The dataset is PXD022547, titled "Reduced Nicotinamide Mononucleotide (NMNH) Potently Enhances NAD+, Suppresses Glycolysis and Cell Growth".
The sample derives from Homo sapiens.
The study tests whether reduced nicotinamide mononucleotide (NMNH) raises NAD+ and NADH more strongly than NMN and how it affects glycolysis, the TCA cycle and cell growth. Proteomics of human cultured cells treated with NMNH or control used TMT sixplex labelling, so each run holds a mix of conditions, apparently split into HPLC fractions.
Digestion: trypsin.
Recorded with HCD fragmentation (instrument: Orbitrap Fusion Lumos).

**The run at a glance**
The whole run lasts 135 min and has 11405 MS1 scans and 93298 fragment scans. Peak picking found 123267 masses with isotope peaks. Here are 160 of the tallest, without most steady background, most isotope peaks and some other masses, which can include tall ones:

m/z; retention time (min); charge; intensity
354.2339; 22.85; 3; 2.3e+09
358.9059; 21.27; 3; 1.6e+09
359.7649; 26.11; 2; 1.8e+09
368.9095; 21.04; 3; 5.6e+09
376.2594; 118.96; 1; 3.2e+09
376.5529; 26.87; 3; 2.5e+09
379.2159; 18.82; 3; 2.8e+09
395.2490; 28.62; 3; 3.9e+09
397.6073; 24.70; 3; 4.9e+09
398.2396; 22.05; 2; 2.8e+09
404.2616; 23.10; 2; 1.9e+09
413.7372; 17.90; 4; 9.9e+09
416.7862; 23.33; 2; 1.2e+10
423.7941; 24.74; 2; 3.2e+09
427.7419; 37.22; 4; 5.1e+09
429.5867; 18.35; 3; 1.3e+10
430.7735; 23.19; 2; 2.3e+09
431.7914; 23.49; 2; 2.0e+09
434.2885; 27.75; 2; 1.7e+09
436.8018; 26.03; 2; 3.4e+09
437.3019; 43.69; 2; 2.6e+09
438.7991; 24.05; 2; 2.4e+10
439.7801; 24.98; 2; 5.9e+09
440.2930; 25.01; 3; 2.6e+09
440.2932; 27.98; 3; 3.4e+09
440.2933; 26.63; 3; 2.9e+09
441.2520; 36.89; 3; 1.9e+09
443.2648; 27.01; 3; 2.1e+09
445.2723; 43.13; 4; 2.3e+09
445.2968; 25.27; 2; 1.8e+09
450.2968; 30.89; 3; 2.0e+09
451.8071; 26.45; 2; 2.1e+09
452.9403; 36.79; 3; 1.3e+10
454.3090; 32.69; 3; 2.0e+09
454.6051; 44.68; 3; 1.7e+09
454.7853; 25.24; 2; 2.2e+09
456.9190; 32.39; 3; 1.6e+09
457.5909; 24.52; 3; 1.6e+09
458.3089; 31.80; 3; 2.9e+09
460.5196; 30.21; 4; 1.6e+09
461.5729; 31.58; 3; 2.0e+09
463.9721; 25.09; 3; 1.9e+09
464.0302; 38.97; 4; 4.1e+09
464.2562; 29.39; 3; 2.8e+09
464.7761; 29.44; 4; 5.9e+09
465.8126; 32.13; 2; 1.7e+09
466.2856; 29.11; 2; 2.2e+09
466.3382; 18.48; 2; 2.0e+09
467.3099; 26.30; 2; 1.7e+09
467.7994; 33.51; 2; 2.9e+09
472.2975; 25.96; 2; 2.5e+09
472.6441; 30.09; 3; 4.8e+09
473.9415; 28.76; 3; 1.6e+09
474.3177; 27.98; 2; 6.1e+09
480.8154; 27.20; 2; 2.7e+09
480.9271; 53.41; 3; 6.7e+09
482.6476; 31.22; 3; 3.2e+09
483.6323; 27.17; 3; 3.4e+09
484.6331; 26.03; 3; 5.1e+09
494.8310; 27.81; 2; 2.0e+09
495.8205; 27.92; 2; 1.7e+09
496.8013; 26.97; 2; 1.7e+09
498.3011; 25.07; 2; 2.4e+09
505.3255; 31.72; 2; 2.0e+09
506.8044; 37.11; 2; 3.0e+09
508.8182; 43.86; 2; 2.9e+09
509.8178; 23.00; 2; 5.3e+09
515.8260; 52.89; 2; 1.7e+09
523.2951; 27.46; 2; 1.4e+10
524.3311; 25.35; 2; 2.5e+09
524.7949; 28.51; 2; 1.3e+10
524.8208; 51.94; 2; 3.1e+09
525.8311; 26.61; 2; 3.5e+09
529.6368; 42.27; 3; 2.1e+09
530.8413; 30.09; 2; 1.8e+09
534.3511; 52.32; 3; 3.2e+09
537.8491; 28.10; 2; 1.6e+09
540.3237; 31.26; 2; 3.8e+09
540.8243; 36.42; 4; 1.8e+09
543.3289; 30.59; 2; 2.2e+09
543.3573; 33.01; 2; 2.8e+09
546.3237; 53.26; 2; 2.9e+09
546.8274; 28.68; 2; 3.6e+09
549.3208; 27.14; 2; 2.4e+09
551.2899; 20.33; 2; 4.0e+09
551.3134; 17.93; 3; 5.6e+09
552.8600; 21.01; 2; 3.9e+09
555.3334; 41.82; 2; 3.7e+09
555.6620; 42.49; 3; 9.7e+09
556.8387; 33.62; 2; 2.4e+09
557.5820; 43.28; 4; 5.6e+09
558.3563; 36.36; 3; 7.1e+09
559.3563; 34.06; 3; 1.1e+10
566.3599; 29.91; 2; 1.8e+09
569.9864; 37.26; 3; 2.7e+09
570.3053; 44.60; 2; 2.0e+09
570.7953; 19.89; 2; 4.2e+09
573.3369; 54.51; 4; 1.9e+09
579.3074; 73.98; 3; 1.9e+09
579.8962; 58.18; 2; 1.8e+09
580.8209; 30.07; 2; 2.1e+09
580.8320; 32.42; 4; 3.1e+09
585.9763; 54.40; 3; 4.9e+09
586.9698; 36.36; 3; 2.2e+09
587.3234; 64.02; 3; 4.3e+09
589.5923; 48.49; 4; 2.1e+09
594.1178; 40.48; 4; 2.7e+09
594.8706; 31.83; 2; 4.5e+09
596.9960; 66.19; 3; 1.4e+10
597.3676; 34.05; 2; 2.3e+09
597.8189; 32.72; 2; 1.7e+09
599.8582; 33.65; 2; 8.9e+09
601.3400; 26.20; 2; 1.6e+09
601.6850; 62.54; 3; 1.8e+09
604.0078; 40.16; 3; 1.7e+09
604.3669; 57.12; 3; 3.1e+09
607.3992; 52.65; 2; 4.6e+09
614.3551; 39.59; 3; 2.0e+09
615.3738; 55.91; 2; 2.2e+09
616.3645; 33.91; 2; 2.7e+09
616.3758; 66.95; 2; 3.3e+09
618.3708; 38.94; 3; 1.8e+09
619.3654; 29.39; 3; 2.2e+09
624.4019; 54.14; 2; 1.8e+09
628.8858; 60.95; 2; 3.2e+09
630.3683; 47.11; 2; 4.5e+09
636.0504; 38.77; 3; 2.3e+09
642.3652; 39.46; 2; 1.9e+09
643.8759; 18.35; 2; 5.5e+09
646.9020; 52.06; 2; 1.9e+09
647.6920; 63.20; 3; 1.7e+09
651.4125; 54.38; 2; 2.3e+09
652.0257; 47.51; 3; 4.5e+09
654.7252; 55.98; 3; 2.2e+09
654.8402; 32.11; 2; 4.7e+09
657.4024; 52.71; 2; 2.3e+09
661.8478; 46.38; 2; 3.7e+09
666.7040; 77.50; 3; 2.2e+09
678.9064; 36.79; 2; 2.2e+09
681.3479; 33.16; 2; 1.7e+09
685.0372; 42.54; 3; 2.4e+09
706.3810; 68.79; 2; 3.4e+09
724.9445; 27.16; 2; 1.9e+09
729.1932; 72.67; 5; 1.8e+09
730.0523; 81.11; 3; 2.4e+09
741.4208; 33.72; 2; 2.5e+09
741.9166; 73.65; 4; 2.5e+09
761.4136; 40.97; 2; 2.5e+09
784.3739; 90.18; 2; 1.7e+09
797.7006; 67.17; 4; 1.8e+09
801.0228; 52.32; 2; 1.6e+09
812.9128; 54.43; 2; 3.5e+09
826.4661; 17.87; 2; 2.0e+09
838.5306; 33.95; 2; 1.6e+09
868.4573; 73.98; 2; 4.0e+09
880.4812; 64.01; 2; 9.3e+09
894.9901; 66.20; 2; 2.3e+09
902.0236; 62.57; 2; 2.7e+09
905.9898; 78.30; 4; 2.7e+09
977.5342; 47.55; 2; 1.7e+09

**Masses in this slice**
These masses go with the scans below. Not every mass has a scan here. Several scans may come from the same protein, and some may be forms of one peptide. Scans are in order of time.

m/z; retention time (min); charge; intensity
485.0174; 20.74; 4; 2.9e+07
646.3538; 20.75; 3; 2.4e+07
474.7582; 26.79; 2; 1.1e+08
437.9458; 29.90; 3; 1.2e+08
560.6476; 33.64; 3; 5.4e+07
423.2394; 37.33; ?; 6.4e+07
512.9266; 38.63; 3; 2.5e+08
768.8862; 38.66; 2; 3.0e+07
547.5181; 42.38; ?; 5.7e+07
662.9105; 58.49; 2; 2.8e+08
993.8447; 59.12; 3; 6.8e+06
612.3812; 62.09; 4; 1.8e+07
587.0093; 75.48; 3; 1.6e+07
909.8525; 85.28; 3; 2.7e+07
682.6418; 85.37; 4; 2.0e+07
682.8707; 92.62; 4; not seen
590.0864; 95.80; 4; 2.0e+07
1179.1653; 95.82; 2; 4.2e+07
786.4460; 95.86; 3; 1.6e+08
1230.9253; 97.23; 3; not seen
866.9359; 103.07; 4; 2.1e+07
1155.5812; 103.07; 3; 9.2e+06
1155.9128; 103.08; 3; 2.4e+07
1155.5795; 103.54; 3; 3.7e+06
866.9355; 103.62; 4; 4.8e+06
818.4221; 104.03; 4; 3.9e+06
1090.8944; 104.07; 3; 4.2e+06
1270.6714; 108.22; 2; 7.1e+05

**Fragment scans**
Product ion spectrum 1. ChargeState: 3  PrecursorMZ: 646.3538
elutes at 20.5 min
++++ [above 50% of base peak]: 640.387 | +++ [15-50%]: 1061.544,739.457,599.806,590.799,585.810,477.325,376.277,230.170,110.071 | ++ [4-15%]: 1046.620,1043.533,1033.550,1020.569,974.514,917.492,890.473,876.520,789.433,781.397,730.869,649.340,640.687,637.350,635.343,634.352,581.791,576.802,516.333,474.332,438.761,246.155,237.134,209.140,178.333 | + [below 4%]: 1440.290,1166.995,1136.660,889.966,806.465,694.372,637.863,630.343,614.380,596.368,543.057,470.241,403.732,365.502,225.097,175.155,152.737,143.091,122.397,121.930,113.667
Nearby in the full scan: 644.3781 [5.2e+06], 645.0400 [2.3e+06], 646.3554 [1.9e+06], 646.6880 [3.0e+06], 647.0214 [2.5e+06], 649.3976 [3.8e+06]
What each peak is: 376.277 is y1 +K[TMT6plex], 477.325 is y2 +T, 640.387 is y3 +Y, 739.457 is y4 +V, 640.687 is p-17^3, 230.170 is intact tag
Putative IDs: {"[TMT6plex]-LFDDLAM[Oxidation]FVYTK[TMT6plex]": 0.90}
Source protein: Peroxisomal membrane protein 11C (PEX11G, Q96HA9)

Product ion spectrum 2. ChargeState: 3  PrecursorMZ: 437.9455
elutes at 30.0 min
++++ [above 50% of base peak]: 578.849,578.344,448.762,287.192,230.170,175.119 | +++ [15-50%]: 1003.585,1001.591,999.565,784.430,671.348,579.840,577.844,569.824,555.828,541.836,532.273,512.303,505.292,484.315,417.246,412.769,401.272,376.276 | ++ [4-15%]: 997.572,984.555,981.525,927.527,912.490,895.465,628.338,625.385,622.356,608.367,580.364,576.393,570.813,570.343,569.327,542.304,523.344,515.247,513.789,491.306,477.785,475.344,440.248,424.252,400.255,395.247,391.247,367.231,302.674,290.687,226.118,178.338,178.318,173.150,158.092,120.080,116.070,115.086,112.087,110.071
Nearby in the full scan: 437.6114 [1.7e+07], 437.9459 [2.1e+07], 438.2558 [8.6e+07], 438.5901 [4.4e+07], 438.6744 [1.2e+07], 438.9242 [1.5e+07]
What each peak is: nothing assigned
Putative IDs: unknown

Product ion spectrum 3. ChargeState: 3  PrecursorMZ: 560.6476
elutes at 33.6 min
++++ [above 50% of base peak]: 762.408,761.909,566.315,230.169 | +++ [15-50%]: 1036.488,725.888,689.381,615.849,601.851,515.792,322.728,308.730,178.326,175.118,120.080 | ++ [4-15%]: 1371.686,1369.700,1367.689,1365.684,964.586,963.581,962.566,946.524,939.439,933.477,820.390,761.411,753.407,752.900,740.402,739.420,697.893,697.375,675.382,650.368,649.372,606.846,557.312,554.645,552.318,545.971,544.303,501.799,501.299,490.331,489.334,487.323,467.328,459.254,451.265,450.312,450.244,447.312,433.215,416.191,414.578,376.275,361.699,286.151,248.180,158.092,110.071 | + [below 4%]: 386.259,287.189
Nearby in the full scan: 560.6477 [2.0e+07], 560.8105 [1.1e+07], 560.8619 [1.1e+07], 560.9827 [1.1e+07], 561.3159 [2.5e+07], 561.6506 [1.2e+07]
What each peak is: 175.118 is y1 +R, 450.244 is y3 +FQ, 650.368 is y5 +TV, 939.439 is y7 +C[Carbamidomethyl]E, 1036.488 is y8 +P, 697.375 is y9^2 +K[TMT6plex], 287.189 is b1 +[TMT6plex]-G, 322.728 is b2^2 +K[TMT6plex], 451.265 is b4^2 +PC[Carbamidomethyl], 515.792 is b5^2 +E, 566.315 is b6^2 +T, 615.849 is b7^2 +V, 689.381 is b8^2 +F, 753.407 is b9^2 +Q, 158.092 is y1-17, 286.151 is y2-17, 433.215 is y3-17, 557.312 is b6-18^2, 606.846 is b7-18^2, 554.645 is p-18^3, 120.080 is immonium F, 230.169 is intact tag
Putative IDs: {"[TMT6plex]-GK[TMT6plex]PC[Carbamidomethyl]ETVFQR": 0.99}
Source protein: Pseudouridylate synthase RPUSD2 (RPUSD2, Q8IZ73)

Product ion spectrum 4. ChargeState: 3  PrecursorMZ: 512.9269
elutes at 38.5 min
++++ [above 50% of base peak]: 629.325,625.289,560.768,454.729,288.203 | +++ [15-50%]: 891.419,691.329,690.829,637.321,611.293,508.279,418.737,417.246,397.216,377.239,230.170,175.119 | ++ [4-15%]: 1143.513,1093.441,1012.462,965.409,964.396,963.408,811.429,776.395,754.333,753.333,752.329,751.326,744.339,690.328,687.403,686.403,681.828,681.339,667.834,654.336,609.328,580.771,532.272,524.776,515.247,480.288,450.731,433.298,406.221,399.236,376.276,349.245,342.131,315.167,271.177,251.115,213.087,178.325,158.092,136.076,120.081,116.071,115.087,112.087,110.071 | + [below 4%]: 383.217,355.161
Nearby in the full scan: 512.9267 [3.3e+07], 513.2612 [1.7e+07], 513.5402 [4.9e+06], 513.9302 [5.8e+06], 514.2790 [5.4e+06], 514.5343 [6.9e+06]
What each peak is: 175.119 is y1 +R, 288.203 is y2 +L, 417.246 is y3 +E, 532.272 is y4 +D, 629.325 is y5 +P, 315.167 is y5^2, 450.731 is y7^2 +RD, 515.247 is y8^2 +E, 580.771 is y9^2 +M, 377.239 is b1 +[TMT6plex]-F, 508.279 is b2 +M, 637.321 is b3 +E, 397.216 is b4^2 +R, 454.729 is b5^2 +D, 560.768 is b7^2 +PD, 625.289 is b8^2 +E, 681.828 is b9^2 +L, 158.092 is y1-17, 271.177 is y2-17, 399.236 is y3-18, 1012.462 is y8-17, 1143.513 is y9-17, 776.395 is b4-17, 891.419 is b5-17, 349.245 is a1, 480.288 is a2, 609.328 is a3, 213.087 is int DP, 342.131 is int PDE, 112.087 is immonium R-17, 120.081 is immonium F, 230.170 is intact tag
Putative IDs: {"[TMT6plex]-FMERDPDELR": 0.99}
Source protein: Ubiquitin carboxyl-terminal hydrolase isozyme L3 (UCHL3, P15374)

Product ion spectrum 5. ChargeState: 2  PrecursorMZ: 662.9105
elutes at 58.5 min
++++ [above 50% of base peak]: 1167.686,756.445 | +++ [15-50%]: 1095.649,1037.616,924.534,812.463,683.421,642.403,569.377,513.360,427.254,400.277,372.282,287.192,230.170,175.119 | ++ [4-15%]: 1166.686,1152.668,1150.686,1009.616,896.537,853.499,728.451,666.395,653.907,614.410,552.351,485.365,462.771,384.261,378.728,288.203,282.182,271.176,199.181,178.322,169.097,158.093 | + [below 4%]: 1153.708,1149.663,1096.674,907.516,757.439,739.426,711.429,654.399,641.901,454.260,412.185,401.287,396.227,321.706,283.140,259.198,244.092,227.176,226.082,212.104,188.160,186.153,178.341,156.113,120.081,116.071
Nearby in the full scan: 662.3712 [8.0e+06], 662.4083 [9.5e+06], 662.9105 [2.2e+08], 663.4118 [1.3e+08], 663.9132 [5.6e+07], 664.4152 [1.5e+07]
What each peak is: 175.119 is y1 +R, 288.203 is y2 +L, 401.287 is y3 +L, 569.377 is y5 +PA, 683.421 is y6 +N, 812.463 is y7 +E, 287.192 is b1 +[TMT6plex]-G, 400.277 is b2 +L, 513.360 is b3 +I, 642.403 is b4 +E, 756.445 is b5 +N, 853.499 is b6 +P, 924.534 is b7 +A, 1037.616 is b8 +L, 158.093 is y1-17, 271.176 is y2-17, 384.261 is y3-17, 552.351 is y5-17, 666.395 is y6-17, 739.426 is b5-17, 907.516 is b7-17, 259.198 is a1, 372.282 is a2, 485.365 is a3, 614.410 is a4, 728.451 is a5, 896.537 is a7, 653.907 is p-18^2, 654.399 is p-17^2, 169.097 is int PA, 199.181 is int LI-28, 212.104 is int NP, 226.082 is int EN-18, 227.176 is int LI, 244.092 is int EN, 282.182 is int PAL, 283.140 is int NPA, 396.227 is int NPAL, 412.185 is int ENPA, 230.170 is intact tag
Putative IDs: {"[TMT6plex]-GLIENPALLR": 0.99}
Source protein: NADH dehydrogenase [ubiquinone] 1 beta subcomplex subunit 4 (NDUFB4, O95168)

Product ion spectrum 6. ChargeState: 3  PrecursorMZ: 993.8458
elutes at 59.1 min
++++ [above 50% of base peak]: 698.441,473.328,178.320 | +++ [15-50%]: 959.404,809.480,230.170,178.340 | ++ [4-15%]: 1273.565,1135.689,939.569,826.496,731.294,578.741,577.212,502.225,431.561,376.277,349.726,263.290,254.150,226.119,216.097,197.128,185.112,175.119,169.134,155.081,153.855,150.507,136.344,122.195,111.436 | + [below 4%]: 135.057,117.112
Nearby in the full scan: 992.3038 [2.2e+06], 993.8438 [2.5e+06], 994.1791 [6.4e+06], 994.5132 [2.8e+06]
What each peak is: 376.277 is y1 +K[TMT6plex], 473.328 is y2 +P, 698.441 is y4 +PQ, 349.726 is y4^2, 826.496 is y5 +Q, 939.569 is y6 +L, 1135.689 is y8 +PV, 502.225 is b4, 731.294 is b6 +ND, 959.404 is b8 +LD, 1273.565 is b11 +SQV, 809.480 is y5-17, 578.741 is b10-18^2, 155.081 is int GP, 169.134 is int PV-28, 197.128 is int PV, 216.097 is int SQ, 226.119 is int QP, 254.150 is int GPV, 230.170 is intact tag
Putative IDs: {"TREDNDLDSQVSQEGLGPVLQPQPK[TMT6plex]": 0.90}
Source protein: HCLS1-associated protein X-1 (HAX1, O00165)

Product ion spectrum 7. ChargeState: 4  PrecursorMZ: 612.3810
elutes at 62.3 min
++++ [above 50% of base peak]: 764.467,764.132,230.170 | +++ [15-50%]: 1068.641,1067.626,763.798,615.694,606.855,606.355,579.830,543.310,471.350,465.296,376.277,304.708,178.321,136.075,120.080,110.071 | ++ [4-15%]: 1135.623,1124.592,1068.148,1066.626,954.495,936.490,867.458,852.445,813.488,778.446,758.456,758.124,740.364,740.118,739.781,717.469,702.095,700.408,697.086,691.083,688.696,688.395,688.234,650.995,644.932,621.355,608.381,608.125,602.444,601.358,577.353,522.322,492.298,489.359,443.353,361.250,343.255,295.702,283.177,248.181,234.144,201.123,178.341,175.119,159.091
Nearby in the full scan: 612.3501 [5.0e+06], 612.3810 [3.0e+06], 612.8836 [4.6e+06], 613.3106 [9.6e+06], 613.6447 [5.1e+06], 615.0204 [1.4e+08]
What each peak is: 376.277 is y1 +K[TMT6plex], 489.359 is y2 +L, 602.444 is y3 +L, 717.469 is y4 +D, 644.932 is y7^2 +TLK[TMT6plex], 702.095 is y12^3, 343.255 is b1 +[TMT6plex]-L, 465.296 is b4^2 +NK[TMT6plex]D, 522.322 is b5^2 +N, 579.830 is b6^2 +D, 577.353 is b9^3 +TLK[TMT6plex], 615.694 is b10^3 +D, 691.083 is b12^3 +LL, 471.350 is y2-18, 621.355 is b7-18^2, 608.125 is p-17^4, 230.170 is intact tag, 608.381 is p-17^4 iso1
Putative IDs: {"[TMT6plex]-LNK[TMT6plex]DNDTLK[TMT6plex]DLLK[TMT6plex]": 0.99}
Source protein: Golgi reassembly-stacking protein 2 (GORASP2, Q9H8Y8)

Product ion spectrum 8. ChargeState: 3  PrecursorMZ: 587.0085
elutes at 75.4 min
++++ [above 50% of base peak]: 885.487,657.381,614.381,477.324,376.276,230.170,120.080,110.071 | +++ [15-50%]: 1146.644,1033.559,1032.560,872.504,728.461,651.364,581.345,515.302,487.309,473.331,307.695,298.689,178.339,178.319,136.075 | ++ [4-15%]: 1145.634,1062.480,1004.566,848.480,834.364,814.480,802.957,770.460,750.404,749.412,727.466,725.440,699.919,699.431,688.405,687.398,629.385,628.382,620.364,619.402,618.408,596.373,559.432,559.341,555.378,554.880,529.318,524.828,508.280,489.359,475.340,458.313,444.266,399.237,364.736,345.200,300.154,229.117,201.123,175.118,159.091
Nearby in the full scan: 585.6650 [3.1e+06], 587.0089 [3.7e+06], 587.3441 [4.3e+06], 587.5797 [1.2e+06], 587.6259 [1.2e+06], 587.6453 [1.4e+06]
What each peak is: 376.276 is y1 +K[TMT6plex], 477.324 is y2 +T, 614.381 is y3 +H, 307.695 is y3^2, 727.466 is y4 +L, 345.200 is b1 +[TMT6plex]-D, 444.266 is b2 +V, 515.302 is b3 +A, 657.381 is b5 +AA, 770.460 is b6 +L, 885.487 is b7 +D, 1032.560 is b8 +F, 1145.634 is b9 +L, 596.373 is y3-18, 298.689 is y3-18^2, 487.309 is a3, 629.385 is a5, 1004.566 is a8, 201.123 is int LD-28, 229.117 is int LD, 300.154 is int ALD, 110.071 is immonium H, 120.080 is immonium F, 230.170 is intact tag
Putative IDs: {"[TMT6plex]-DVAAALDFLHTK[TMT6plex]": 0.99}
Source protein: MAP kinase-interacting serine/threonine-protein kinase 1 (MKNK1, Q9BUB5)

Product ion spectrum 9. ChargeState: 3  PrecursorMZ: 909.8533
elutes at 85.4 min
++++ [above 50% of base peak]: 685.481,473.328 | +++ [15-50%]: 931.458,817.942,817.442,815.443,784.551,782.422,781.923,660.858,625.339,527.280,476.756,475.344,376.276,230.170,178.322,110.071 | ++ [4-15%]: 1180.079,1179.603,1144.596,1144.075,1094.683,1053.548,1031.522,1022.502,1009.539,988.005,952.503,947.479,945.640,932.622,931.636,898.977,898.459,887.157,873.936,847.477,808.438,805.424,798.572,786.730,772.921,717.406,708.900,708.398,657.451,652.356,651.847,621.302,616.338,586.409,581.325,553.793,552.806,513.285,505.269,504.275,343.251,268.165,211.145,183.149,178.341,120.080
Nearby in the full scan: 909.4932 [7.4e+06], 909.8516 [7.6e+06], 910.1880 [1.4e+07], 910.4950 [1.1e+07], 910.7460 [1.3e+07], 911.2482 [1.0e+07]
What each peak is: 376.276 is y1 +K[TMT6plex], 475.344 is y2 +V, 685.481 is y4 +PL, 784.551 is y5 +V, 1094.683 is y7 +YF, 815.443 is b5, 952.503 is b6 +H, 476.756 is b6^2, 1053.548 is b7 +T, 527.280 is b7^2, 625.339 is b9^2 +PV, 660.858 is b10^2 +A, 717.406 is b11^2 +L, 781.923 is b12^2 +E, 817.442 is b13^2 +A, 898.977 is b14^2 +Y, 616.338 is b9-18^2, 651.847 is b10-18^2, 708.398 is b11-18^2, 772.921 is b12-18^2, 808.438 is b13-18^2, 183.149 is int PL-28, 211.145 is int PL, 268.165 is int PVA, 581.325 is int PVALEA, 110.071 is immonium H, 120.080 is immonium F, 230.170 is intact tag, 708.900 is b11-18^2 iso1, 782.422 is b12^2 iso1, 817.942 is b13^2 iso1
Putative IDs: {"[TMT6plex]-QISQEHTPVALEAYFVPLVK[TMT6plex]": 0.98}
Source protein: Serine/threonine-protein phosphatase 2A 65 kDa regulatory subunit A beta isoform (PPP2R1B, P30154)

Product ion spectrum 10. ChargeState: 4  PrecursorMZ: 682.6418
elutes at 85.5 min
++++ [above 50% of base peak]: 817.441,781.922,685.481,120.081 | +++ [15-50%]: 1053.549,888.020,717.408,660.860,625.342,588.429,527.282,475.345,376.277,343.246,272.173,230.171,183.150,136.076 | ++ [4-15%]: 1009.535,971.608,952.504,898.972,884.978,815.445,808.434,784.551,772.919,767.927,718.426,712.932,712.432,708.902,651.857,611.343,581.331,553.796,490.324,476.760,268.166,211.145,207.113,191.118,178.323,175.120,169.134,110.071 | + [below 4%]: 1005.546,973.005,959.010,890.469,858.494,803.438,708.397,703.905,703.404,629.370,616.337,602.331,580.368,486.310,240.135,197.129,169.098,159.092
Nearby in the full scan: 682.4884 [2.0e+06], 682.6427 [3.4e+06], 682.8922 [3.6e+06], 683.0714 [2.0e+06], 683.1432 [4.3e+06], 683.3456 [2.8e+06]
Same neutral mass as scan 9, in a different charge state and at about the same time. Shared peaks include that scan's b11^2, b12^2, b13^2, b14^2, y1, y2, y4 and y5.
What each peak is: 376.277 is y1 +K[TMT6plex], 475.345 is y2 +V, 588.429 is y3 +L, 685.481 is y4 +P, 343.246 is y4^2, 784.551 is y5 +V, 815.445 is b5, 952.504 is b6 +H, 476.760 is b6^2, 1053.549 is b7 +T, 527.282 is b7^2, 625.342 is b9^2 +PV, 660.860 is b10^2 +A, 717.408 is b11^2 +L, 781.922 is b12^2 +E, 817.441 is b13^2 +A, 898.972 is b14^2 +Y, 616.337 is b9-18^2, 651.857 is b10-18^2, 708.397 is b11-18^2, 772.919 is b12-18^2, 808.434 is b13-18^2, 890.469 is b14-17^2, 169.134 is int PV-28, 183.150 is int PL-28, 197.129 is int PV, 211.145 is int PL, 268.166 is int PVA, 581.331 is int PVALEA, 110.071 is immonium H, 120.081 is immonium F, 136.076 is immonium Y, 230.171 is intact tag, 708.902 is b11-18^2 iso1
Putative IDs: {"[TMT6plex]-QISQEHTPVALEAYFVPLVK[TMT6plex]": 0.99}
Source protein: Serine/threonine-protein phosphatase 2A 65 kDa regulatory subunit A beta isoform (PPP2R1B, P30154)

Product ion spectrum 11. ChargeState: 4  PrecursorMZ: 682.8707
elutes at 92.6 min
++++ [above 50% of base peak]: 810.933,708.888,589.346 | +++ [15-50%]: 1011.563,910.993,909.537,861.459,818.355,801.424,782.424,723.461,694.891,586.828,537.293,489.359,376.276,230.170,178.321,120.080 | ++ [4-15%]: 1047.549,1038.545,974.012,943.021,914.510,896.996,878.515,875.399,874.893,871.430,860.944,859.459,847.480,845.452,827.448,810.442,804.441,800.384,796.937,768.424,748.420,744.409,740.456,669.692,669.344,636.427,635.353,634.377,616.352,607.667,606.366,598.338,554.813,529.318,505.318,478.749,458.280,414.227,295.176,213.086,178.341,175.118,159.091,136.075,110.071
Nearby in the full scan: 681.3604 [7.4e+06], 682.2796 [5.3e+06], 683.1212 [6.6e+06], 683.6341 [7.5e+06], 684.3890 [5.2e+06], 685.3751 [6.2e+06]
What each peak is: 175.118 is y1 +R, 589.346 is y5, 295.176 is y5^2, 801.424 is y7 +PD, 914.510 is y8 +L, 1011.563 is y9 +P, 554.813 is y10^2 +P, 537.293 is b8^2, 586.828 is b9^2 +V, 635.353 is b10^2 +P, 708.888 is b11^2 +F, 782.424 is b12^2 +F, 810.933 is b13^2 +G, 859.459 is b14^2 +P, 213.086 is int PD, 120.080 is immonium F, 230.170 is intact tag
Putative IDs: {"[TMT6plex]-VSVTARDDVPFFGPPLPDPAVFR": 0.99}
Source protein: Rap1 GTPase-activating protein 1 (RAP1GAP, P47736)
Probably mixed in: [TMT6plex]-IDASQTEFEK[TMT6plex]NVWSFLK[TMT6plex], 4+, precursor 683.13. Ions: 376.276 is y1, 458.280 is b2, 489.359 is y2, 529.318 is b3, 616.352 is b4, 636.427 is y3, 723.461 is y4, 744.409 is b5, 845.452 is b6, 909.537 is y5

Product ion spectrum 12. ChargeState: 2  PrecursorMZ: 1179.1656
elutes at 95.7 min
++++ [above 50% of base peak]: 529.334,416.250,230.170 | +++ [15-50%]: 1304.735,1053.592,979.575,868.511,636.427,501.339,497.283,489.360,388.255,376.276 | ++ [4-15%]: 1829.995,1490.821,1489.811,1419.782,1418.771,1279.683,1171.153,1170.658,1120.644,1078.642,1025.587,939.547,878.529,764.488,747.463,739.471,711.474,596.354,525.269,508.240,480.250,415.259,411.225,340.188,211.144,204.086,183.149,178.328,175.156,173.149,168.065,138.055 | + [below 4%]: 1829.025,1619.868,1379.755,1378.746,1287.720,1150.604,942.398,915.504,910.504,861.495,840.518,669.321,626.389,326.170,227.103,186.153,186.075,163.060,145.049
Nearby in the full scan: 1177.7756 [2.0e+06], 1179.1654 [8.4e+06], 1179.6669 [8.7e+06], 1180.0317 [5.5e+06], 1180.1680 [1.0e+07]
What each peak is: 376.276 is y1 +K[TMT6plex], 489.360 is y2 +L, 636.427 is y3 +F, 764.488 is y4 +Q, 878.529 is y5 +N, 979.575 is y6 +T, 1078.642 is y7 +V, 1304.735 is y9 +PE, 1418.771 is y10 +N, 1489.811 is y11 +A, 416.250 is b1 +[TMT6plex]-W, 529.334 is b2 +L, 626.389 is b3 +P, 739.471 is b4 +L, 868.511 is b5 +E, 939.547 is b6 +A, 1053.592 is b7 +N, 1279.683 is b9 +PE, 1378.746 is b10 +V, 747.463 is y4-17, 861.495 is y5-17, 1287.720 is y9-17, 388.255 is a1, 501.339 is a2, 711.474 is a4, 840.518 is a5, 1170.658 is p-17^2, 183.149 is int LP-28, 211.144 is int LP, 227.103 is int PE, 326.170 is int PEV, 340.188 is int PLE, 411.225 is int PLEA, 525.269 is int PLEAN, 669.321 is int PEVTNQ, 230.170 is intact tag, 1171.153 is p-17^2 iso1, 1379.755 is b10 iso1, 1419.782 is y10 iso1, 1490.821 is y11 iso1
Putative IDs: {"[TMT6plex]-WLPLEANPEVTNQFLK[TMT6plex]": 0.99}
Source protein: Ubiquitin carboxyl-terminal hydrolase isozyme L3 (UCHL3, P15374)

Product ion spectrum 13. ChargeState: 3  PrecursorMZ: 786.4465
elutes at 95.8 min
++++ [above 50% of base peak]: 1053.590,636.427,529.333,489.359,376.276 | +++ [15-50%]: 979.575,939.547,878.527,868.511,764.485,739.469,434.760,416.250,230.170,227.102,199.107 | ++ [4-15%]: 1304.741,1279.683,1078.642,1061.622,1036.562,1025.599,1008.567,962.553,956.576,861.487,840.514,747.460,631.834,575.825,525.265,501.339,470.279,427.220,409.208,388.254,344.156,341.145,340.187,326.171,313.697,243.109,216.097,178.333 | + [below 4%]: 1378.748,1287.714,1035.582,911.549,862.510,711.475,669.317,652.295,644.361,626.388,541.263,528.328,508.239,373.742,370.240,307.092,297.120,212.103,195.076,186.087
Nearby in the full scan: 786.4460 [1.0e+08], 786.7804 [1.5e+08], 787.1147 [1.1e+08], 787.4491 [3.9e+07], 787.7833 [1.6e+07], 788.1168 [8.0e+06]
The same neutral mass as scan 12, in a different charge state and at about the same time. Shared peaks include that scan's y1, y2, y3, y4, y5, y6, y7 and y9.
What each peak is: 376.276 is y1 +K[TMT6plex], 489.359 is y2 +L, 636.427 is y3 +F, 764.485 is y4 +Q, 878.527 is y5 +N, 979.575 is y6 +T, 1078.642 is y7 +V, 1304.741 is y9 +PE, 416.250 is b1 +[TMT6plex]-W, 529.333 is b2 +L, 626.388 is b3 +P, 739.469 is b4 +L, 868.511 is b5 +E, 939.547 is b6 +A, 1053.590 is b7 +N, 1279.683 is b9 +PE, 1378.748 is b10 +V, 747.460 is y4-17, 962.553 is y6-17, 1061.622 is y7-17, 1287.714 is y9-17, 644.361 is y9-17^2, 1035.582 is b7-18, 1036.562 is b7-17, 388.254 is a1, 501.339 is a2, 711.475 is a4, 840.514 is a5, 911.549 is a6, 1025.599 is a7, 186.087 is int AN, 199.107 is int PE-28, 212.103 is int NP, 216.097 is int TN, 227.102 is int PE, 243.109 is int NQ, 326.171 is int PEV, 340.187 is int PLE, 341.145 is int NPE, 344.156 is int TNQ, 427.220 is int PEVT, 525.265 is int PLEAN, 541.263 is int PEVTN, 669.317 is int PEVTNQ, 230.170 is intact tag
Putative IDs: {"[TMT6plex]-WLPLEANPEVTNQFLK[TMT6plex]": 0.99}
Source protein: Ubiquitin carboxyl-terminal hydrolase isozyme L3 (UCHL3, P15374)

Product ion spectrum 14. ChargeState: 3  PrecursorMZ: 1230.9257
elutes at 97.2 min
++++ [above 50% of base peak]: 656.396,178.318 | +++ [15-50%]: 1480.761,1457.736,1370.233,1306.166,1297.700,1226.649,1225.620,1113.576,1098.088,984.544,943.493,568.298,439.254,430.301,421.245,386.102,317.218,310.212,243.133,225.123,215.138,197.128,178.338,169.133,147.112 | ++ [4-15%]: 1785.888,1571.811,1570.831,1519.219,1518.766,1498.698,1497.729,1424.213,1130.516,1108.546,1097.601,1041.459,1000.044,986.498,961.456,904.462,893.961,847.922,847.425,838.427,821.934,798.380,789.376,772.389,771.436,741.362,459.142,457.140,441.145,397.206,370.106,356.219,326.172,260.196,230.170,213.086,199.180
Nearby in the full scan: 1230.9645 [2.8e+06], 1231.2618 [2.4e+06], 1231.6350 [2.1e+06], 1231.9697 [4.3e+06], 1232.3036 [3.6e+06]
What each peak is: 847.922 is b12^2, 904.462 is b13^2 +L, 1108.546 is b17^2, 1497.729 is b24-17^2, 230.170 is intact tag
Putative IDs: {"[TMT6plex]-DANC[Carbamidomethyl]SVMRFLRDLIHTGVAN[Deamidated]DHEEDFELR selected as M+1": 0.55, "other": 0.45}
Source protein: Transportin-3 (TNPO3, Q9Y5L0), if the peptide is right

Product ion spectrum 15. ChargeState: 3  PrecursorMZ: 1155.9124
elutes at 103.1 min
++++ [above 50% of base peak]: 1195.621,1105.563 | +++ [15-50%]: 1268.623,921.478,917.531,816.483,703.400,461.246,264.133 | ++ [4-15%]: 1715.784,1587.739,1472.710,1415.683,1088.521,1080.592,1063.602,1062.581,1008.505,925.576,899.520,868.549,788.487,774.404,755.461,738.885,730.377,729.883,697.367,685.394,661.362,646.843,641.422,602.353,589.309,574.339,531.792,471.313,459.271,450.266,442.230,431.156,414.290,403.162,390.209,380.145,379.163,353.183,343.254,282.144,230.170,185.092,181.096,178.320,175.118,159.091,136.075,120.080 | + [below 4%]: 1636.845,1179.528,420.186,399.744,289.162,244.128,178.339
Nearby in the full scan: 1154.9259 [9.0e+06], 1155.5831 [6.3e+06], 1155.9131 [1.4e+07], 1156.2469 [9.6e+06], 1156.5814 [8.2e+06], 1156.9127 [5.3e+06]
What each peak is: 175.118 is y1 +R, 289.162 is y2 +N, 390.209 is y3 +T, 461.246 is y4 +A, 661.362 is y6 +SI, 921.478 is y8 +PY, 1008.505 is y9 +S, 1105.563 is y10 +P, 1268.623 is y11 +Y, 1415.683 is y12 +F, 1472.710 is y13 +G, 1587.739 is y14 +N[Deamidated], 343.254 is b1 +[TMT6plex]-L, 414.290 is b2 +A, 471.313 is b3 +G, 602.353 is b4 +M, 703.400 is b5 +T, 816.483 is b6 +L, 917.531 is b7 +T, 1080.592 is b8 +Y, 1195.621 is b9 +D, 1636.845 is b14, 685.394 is b5-18, 899.520 is b7-18, 1062.581 is b8-18, 788.487 is a6, 185.092 is int PS, 244.128 is int TAA, 264.133 is int PSP-18, 282.144 is int PSP, 380.145 is int TYD, 442.230 is int PTTAA, 120.080 is immonium F, 136.075 is immonium Y, 230.170 is intact tag
Putative IDs: {"[TMT6plex]-LAGMTLTYDPTTAAIQN[Deamidated]GFYPSPYSIATNR selected as M+1": 0.90}
Source protein: RNA-binding motif, single-stranded-interacting protein 1 (RBMS1, P29558)

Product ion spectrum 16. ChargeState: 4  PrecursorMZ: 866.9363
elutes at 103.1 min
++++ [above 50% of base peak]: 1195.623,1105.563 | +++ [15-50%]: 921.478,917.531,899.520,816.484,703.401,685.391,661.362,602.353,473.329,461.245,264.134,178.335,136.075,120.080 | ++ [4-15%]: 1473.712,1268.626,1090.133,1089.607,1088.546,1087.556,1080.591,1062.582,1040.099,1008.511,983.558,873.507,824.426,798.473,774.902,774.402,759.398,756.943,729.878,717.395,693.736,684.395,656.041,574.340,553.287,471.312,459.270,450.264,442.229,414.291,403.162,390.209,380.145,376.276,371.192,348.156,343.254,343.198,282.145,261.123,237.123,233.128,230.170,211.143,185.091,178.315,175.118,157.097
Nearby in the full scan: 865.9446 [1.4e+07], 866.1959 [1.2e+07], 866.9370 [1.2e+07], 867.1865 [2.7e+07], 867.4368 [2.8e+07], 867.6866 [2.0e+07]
What each peak is: 175.118 is y1 +R, 390.209 is y3 +TN, 461.245 is y4 +A, 661.362 is y6 +SI, 824.426 is y7 +Y, 921.478 is y8 +P, 1008.511 is y9 +S, 1105.563 is y10 +P, 553.287 is y10^2, 1268.626 is y11 +Y, 343.254 is b1 +[TMT6plex]-L, 414.291 is b2 +A, 471.312 is b3 +G, 602.353 is b4 +M, 703.401 is b5 +T, 816.484 is b6 +L, 917.531 is b7 +T, 1080.591 is b8 +Y, 1195.623 is b9 +D, 1087.556 is y10-18, 1088.546 is y10-17, 685.391 is b5-18, 798.473 is b6-18, 899.520 is b7-18, 1062.582 is b8-18, 157.097 is int PS-28, 185.091 is int PS, 233.128 is int YP-28, 261.123 is int YP, 264.134 is int PSP-18, 282.145 is int PSP, 348.156 is int YPS, 371.192 is int PTTA, 380.145 is int TYD, 442.229 is int PTTAA, 120.080 is immonium F, 136.075 is immonium Y, 230.170 is intact tag
Putative IDs: {"[TMT6plex]-LAGMTLTYDPTTAAIQN[Deamidated]GFYPSPYSIATNR": 0.85, "other": 0.15}
Source protein: RNA-binding motif, single-stranded-interacting protein 1 (RBMS1, P29558)

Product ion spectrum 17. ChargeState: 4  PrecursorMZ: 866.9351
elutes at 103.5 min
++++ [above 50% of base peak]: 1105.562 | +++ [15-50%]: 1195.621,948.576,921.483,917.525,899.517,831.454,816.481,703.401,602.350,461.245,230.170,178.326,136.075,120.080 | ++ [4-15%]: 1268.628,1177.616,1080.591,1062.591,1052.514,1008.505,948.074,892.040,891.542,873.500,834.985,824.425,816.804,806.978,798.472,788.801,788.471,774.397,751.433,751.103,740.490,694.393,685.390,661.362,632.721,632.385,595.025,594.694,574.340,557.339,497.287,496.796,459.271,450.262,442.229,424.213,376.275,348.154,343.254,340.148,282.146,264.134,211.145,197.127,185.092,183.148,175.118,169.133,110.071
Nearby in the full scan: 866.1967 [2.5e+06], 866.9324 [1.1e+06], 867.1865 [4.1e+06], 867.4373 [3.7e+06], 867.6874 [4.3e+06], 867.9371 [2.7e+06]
The same precursor as scan 16 and at about the same time. Recurring here: that scan's y1, y4, y6, y7, y8, y9, y10 and y11.
What each peak is: 175.118 is y1 +R, 461.245 is y4 +ATN, 661.362 is y6 +SI, 824.425 is y7 +Y, 921.483 is y8 +P, 1008.505 is y9 +S, 1105.562 is y10 +P, 1268.628 is y11 +Y, 343.254 is b1 +[TMT6plex]-L, 602.350 is b4 +AGM, 703.401 is b5 +T, 816.481 is b6 +L, 917.525 is b7 +T, 1080.591 is b8 +Y, 1195.621 is b9 +D, 685.390 is b5-18, 798.472 is b6-18, 899.517 is b7-18, 1062.591 is b8-18, 1177.616 is b9-18, 185.092 is int PS, 264.134 is int PSP-18, 282.146 is int PSP, 348.154 is int YPS, 442.229 is int PTTAA, 120.080 is immonium F, 136.075 is immonium Y, 230.170 is intact tag
Putative IDs: {"[TMT6plex]-LAGMTLTYDPTTAAIQN[Deamidated]GFYPSPYSIATNR": 0.85, "other": 0.15}
Source protein: RNA-binding motif, single-stranded-interacting protein 1 (RBMS1, P29558)

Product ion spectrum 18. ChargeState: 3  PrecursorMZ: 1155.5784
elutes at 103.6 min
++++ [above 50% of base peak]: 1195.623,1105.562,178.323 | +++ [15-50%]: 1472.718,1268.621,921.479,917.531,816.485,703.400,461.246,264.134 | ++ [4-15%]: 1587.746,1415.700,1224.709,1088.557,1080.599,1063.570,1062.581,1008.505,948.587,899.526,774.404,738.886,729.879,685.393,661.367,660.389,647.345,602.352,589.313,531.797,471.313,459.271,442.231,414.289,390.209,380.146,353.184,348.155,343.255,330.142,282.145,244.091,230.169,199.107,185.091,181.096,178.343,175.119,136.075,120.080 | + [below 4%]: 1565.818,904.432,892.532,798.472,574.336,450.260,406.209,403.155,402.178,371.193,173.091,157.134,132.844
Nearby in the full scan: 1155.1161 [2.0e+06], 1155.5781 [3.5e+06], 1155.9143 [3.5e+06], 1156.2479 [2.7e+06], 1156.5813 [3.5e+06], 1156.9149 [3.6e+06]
The same neutral mass as scan 17, in a different charge state and at about the same time. The peaks in common include that scan's b9, y1, y4, y6, y8, y9, y10 and y11.
What each peak is: 175.119 is y1 +R, 390.209 is y3 +TN, 461.246 is y4 +A, 574.336 is y5 +I, 661.367 is y6 +S, 921.479 is y8 +PY, 1008.505 is y9 +S, 1105.562 is y10 +P, 1268.621 is y11 +Y, 1415.700 is y12 +F, 1472.718 is y13 +G, 1587.746 is y14 +N[Deamidated], 343.255 is b1 +[TMT6plex]-L, 414.289 is b2 +A, 471.313 is b3 +G, 602.352 is b4 +M, 703.400 is b5 +T, 816.485 is b6 +L, 917.531 is b7 +T, 1080.599 is b8 +Y, 1195.623 is b9 +D, 1565.818 is b13, 685.393 is b5-18, 798.472 is b6-18, 899.526 is b7-18, 1062.581 is b8-18, 173.091 is int TA, 181.096 is int PT-18, 185.091 is int PS, 199.107 is int PT, 244.091 is int QN[Deamidated], 264.134 is int PSP-18, 282.145 is int PSP, 330.142 is int YPS-18, 348.155 is int YPS, 371.193 is int PTTA, 380.146 is int TYD, 442.231 is int PTTAA, 120.080 is immonium F, 136.075 is immonium Y, 230.169 is intact tag
Putative IDs: {"[TMT6plex]-LAGMTLTYDPTTAAIQN[Deamidated]GFYPSPYSIATNR": 0.90}
Source protein: RNA-binding motif, single-stranded-interacting protein 1 (RBMS1, P29558)

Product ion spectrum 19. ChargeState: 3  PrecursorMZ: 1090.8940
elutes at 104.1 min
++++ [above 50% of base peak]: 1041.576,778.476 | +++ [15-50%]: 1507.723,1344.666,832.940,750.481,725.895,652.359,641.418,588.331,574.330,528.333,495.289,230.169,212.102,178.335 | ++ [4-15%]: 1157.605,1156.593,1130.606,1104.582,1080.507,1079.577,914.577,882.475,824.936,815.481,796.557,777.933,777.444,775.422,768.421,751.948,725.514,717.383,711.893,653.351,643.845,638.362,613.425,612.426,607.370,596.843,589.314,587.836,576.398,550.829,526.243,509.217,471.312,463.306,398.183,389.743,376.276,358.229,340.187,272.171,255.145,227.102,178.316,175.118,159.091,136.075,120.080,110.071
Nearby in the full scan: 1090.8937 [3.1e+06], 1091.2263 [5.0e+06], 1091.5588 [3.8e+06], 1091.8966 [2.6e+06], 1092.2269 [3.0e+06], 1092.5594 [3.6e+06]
What each peak is: 175.118 is y1 +R, 272.171 is y2 +P, 589.314 is y5 +SMV, 815.481 is y7 +LL, 1041.576 is y9 +PE, 1156.593 is y10 +D, 1344.666 is y12 +GM, 1507.723 is y13 +Y, 358.229 is b1 +[TMT6plex]-Q, 471.312 is b2 +L, 528.333 is b3 +G, 641.418 is b4 +L, 778.476 is b5 +H, 389.743 is b5^2, 495.289 is b7^2 +PN, 588.331 is b8^2 +W, 652.359 is b9^2 +Q, 725.895 is b10^2 +F, 775.422 is b11^2 +V, 832.940 is b12^2 +D, 882.475 is b13^2 +V, 255.145 is y2-17, 643.845 is b9-17^2, 717.383 is b10-17^2, 613.425 is a4, 750.481 is a5, 212.102 is int PN, 227.102 is int PE, 340.187 is int PEL, 398.183 is int PNW, 526.243 is int PNWQ, 110.071 is immonium H, 120.080 is immonium F, 136.075 is immonium Y, 159.091 is immonium W, 230.169 is intact tag, 1157.605 is y10 iso1
Putative IDs: {"[TMT6plex]-QLGLHPNWQFVDVYGMDPELLSMVPR": 0.99}
Source protein: Ubiquitin carboxyl-terminal hydrolase isozyme L3 (UCHL3, P15374)

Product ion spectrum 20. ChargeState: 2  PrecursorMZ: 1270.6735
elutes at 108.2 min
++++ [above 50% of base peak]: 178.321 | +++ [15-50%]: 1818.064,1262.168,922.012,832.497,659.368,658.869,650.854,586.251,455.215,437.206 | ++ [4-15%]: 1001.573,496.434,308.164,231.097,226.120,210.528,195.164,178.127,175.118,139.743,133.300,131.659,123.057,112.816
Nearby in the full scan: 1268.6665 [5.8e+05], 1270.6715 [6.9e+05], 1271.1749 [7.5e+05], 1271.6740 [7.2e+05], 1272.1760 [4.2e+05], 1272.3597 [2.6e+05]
What each peak is: nothing assigned
Putative IDs: unknown

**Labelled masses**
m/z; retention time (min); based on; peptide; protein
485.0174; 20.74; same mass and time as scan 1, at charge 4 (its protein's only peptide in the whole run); [TMT6plex]-LFDDLAM[Oxidation]FVYTK[TMT6plex]; PEX11G (rests on one peptide)
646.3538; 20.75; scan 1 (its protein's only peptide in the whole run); [TMT6plex]-LFDDLAM[Oxidation]FVYTK[TMT6plex]; PEX11G (rests on one peptide)
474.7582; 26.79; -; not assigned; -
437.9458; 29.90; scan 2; not assigned; -
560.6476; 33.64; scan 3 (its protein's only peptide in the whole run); [TMT6plex]-GK[TMT6plex]PC[Carbamidomethyl]ETVFQR; RPUSD2 (rests on one peptide)
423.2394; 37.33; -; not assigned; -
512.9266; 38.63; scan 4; [TMT6plex]-FMERDPDELR; UCHL3
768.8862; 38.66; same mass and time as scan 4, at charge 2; [TMT6plex]-FMERDPDELR; UCHL3
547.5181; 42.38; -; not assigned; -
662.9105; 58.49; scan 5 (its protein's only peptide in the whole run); [TMT6plex]-GLIENPALLR; NDUFB4 (rests on one peptide)
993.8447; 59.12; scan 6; TREDNDLDSQVSQEGLGPVLQPQPK[TMT6plex]; HAX1
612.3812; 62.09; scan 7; [TMT6plex]-LNK[TMT6plex]DNDTLK[TMT6plex]DLLK[TMT6plex]; GORASP2
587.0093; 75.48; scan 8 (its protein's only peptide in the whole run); [TMT6plex]-DVAAALDFLHTK[TMT6plex]; MKNK1 (rests on one peptide)
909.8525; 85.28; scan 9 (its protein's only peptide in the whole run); [TMT6plex]-QISQEHTPVALEAYFVPLVK[TMT6plex]; PPP2R1B (rests on one peptide)
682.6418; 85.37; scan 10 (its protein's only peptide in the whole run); [TMT6plex]-QISQEHTPVALEAYFVPLVK[TMT6plex]; PPP2R1B (rests on one peptide)
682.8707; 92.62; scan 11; [TMT6plex]-VSVTARDDVPFFGPPLPDPAVFR; RAP1GAP
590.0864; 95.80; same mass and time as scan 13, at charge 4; [TMT6plex]-WLPLEANPEVTNQFLK[TMT6plex]; UCHL3
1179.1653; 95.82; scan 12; [TMT6plex]-WLPLEANPEVTNQFLK[TMT6plex]; UCHL3
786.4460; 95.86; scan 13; [TMT6plex]-WLPLEANPEVTNQFLK[TMT6plex]; UCHL3
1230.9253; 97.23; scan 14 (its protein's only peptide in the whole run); [TMT6plex]-DANC[Carbamidomethyl]SVMRFLRDLIHTGVAN[Deamidated]DHEEDFELR selected as M+1 (uncertain); TNPO3, if the peptide is right (rests on one peptide)
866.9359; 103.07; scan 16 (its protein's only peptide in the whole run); [TMT6plex]-LAGMTLTYDPTTAAIQN[Deamidated]GFYPSPYSIATNR; RBMS1 (rests on one peptide)
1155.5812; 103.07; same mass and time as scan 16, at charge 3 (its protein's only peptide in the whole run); [TMT6plex]-LAGMTLTYDPTTAAIQN[Deamidated]GFYPSPYSIATNR; RBMS1 (rests on one peptide)
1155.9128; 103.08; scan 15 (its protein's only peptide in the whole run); [TMT6plex]-LAGMTLTYDPTTAAIQN[Deamidated]GFYPSPYSIATNR selected as M+1; RBMS1 (rests on one peptide)
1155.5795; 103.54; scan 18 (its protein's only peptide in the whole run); [TMT6plex]-LAGMTLTYDPTTAAIQN[Deamidated]GFYPSPYSIATNR; RBMS1 (rests on one peptide)
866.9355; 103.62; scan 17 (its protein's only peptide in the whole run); [TMT6plex]-LAGMTLTYDPTTAAIQN[Deamidated]GFYPSPYSIATNR; RBMS1 (rests on one peptide)
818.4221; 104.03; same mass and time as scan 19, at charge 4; [TMT6plex]-QLGLHPNWQFVDVYGMDPELLSMVPR; UCHL3
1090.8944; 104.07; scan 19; [TMT6plex]-QLGLHPNWQFVDVYGMDPELLSMVPR; UCHL3
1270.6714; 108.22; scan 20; not assigned; -

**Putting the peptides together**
- Scans 4, 12, 13 and 19: 3 peptides of Ubiquitin carboxyl-terminal hydrolase isozyme L3 (UCHL3, P15374). These scans cover residues 6-47 and 212-221 of its 230 residues.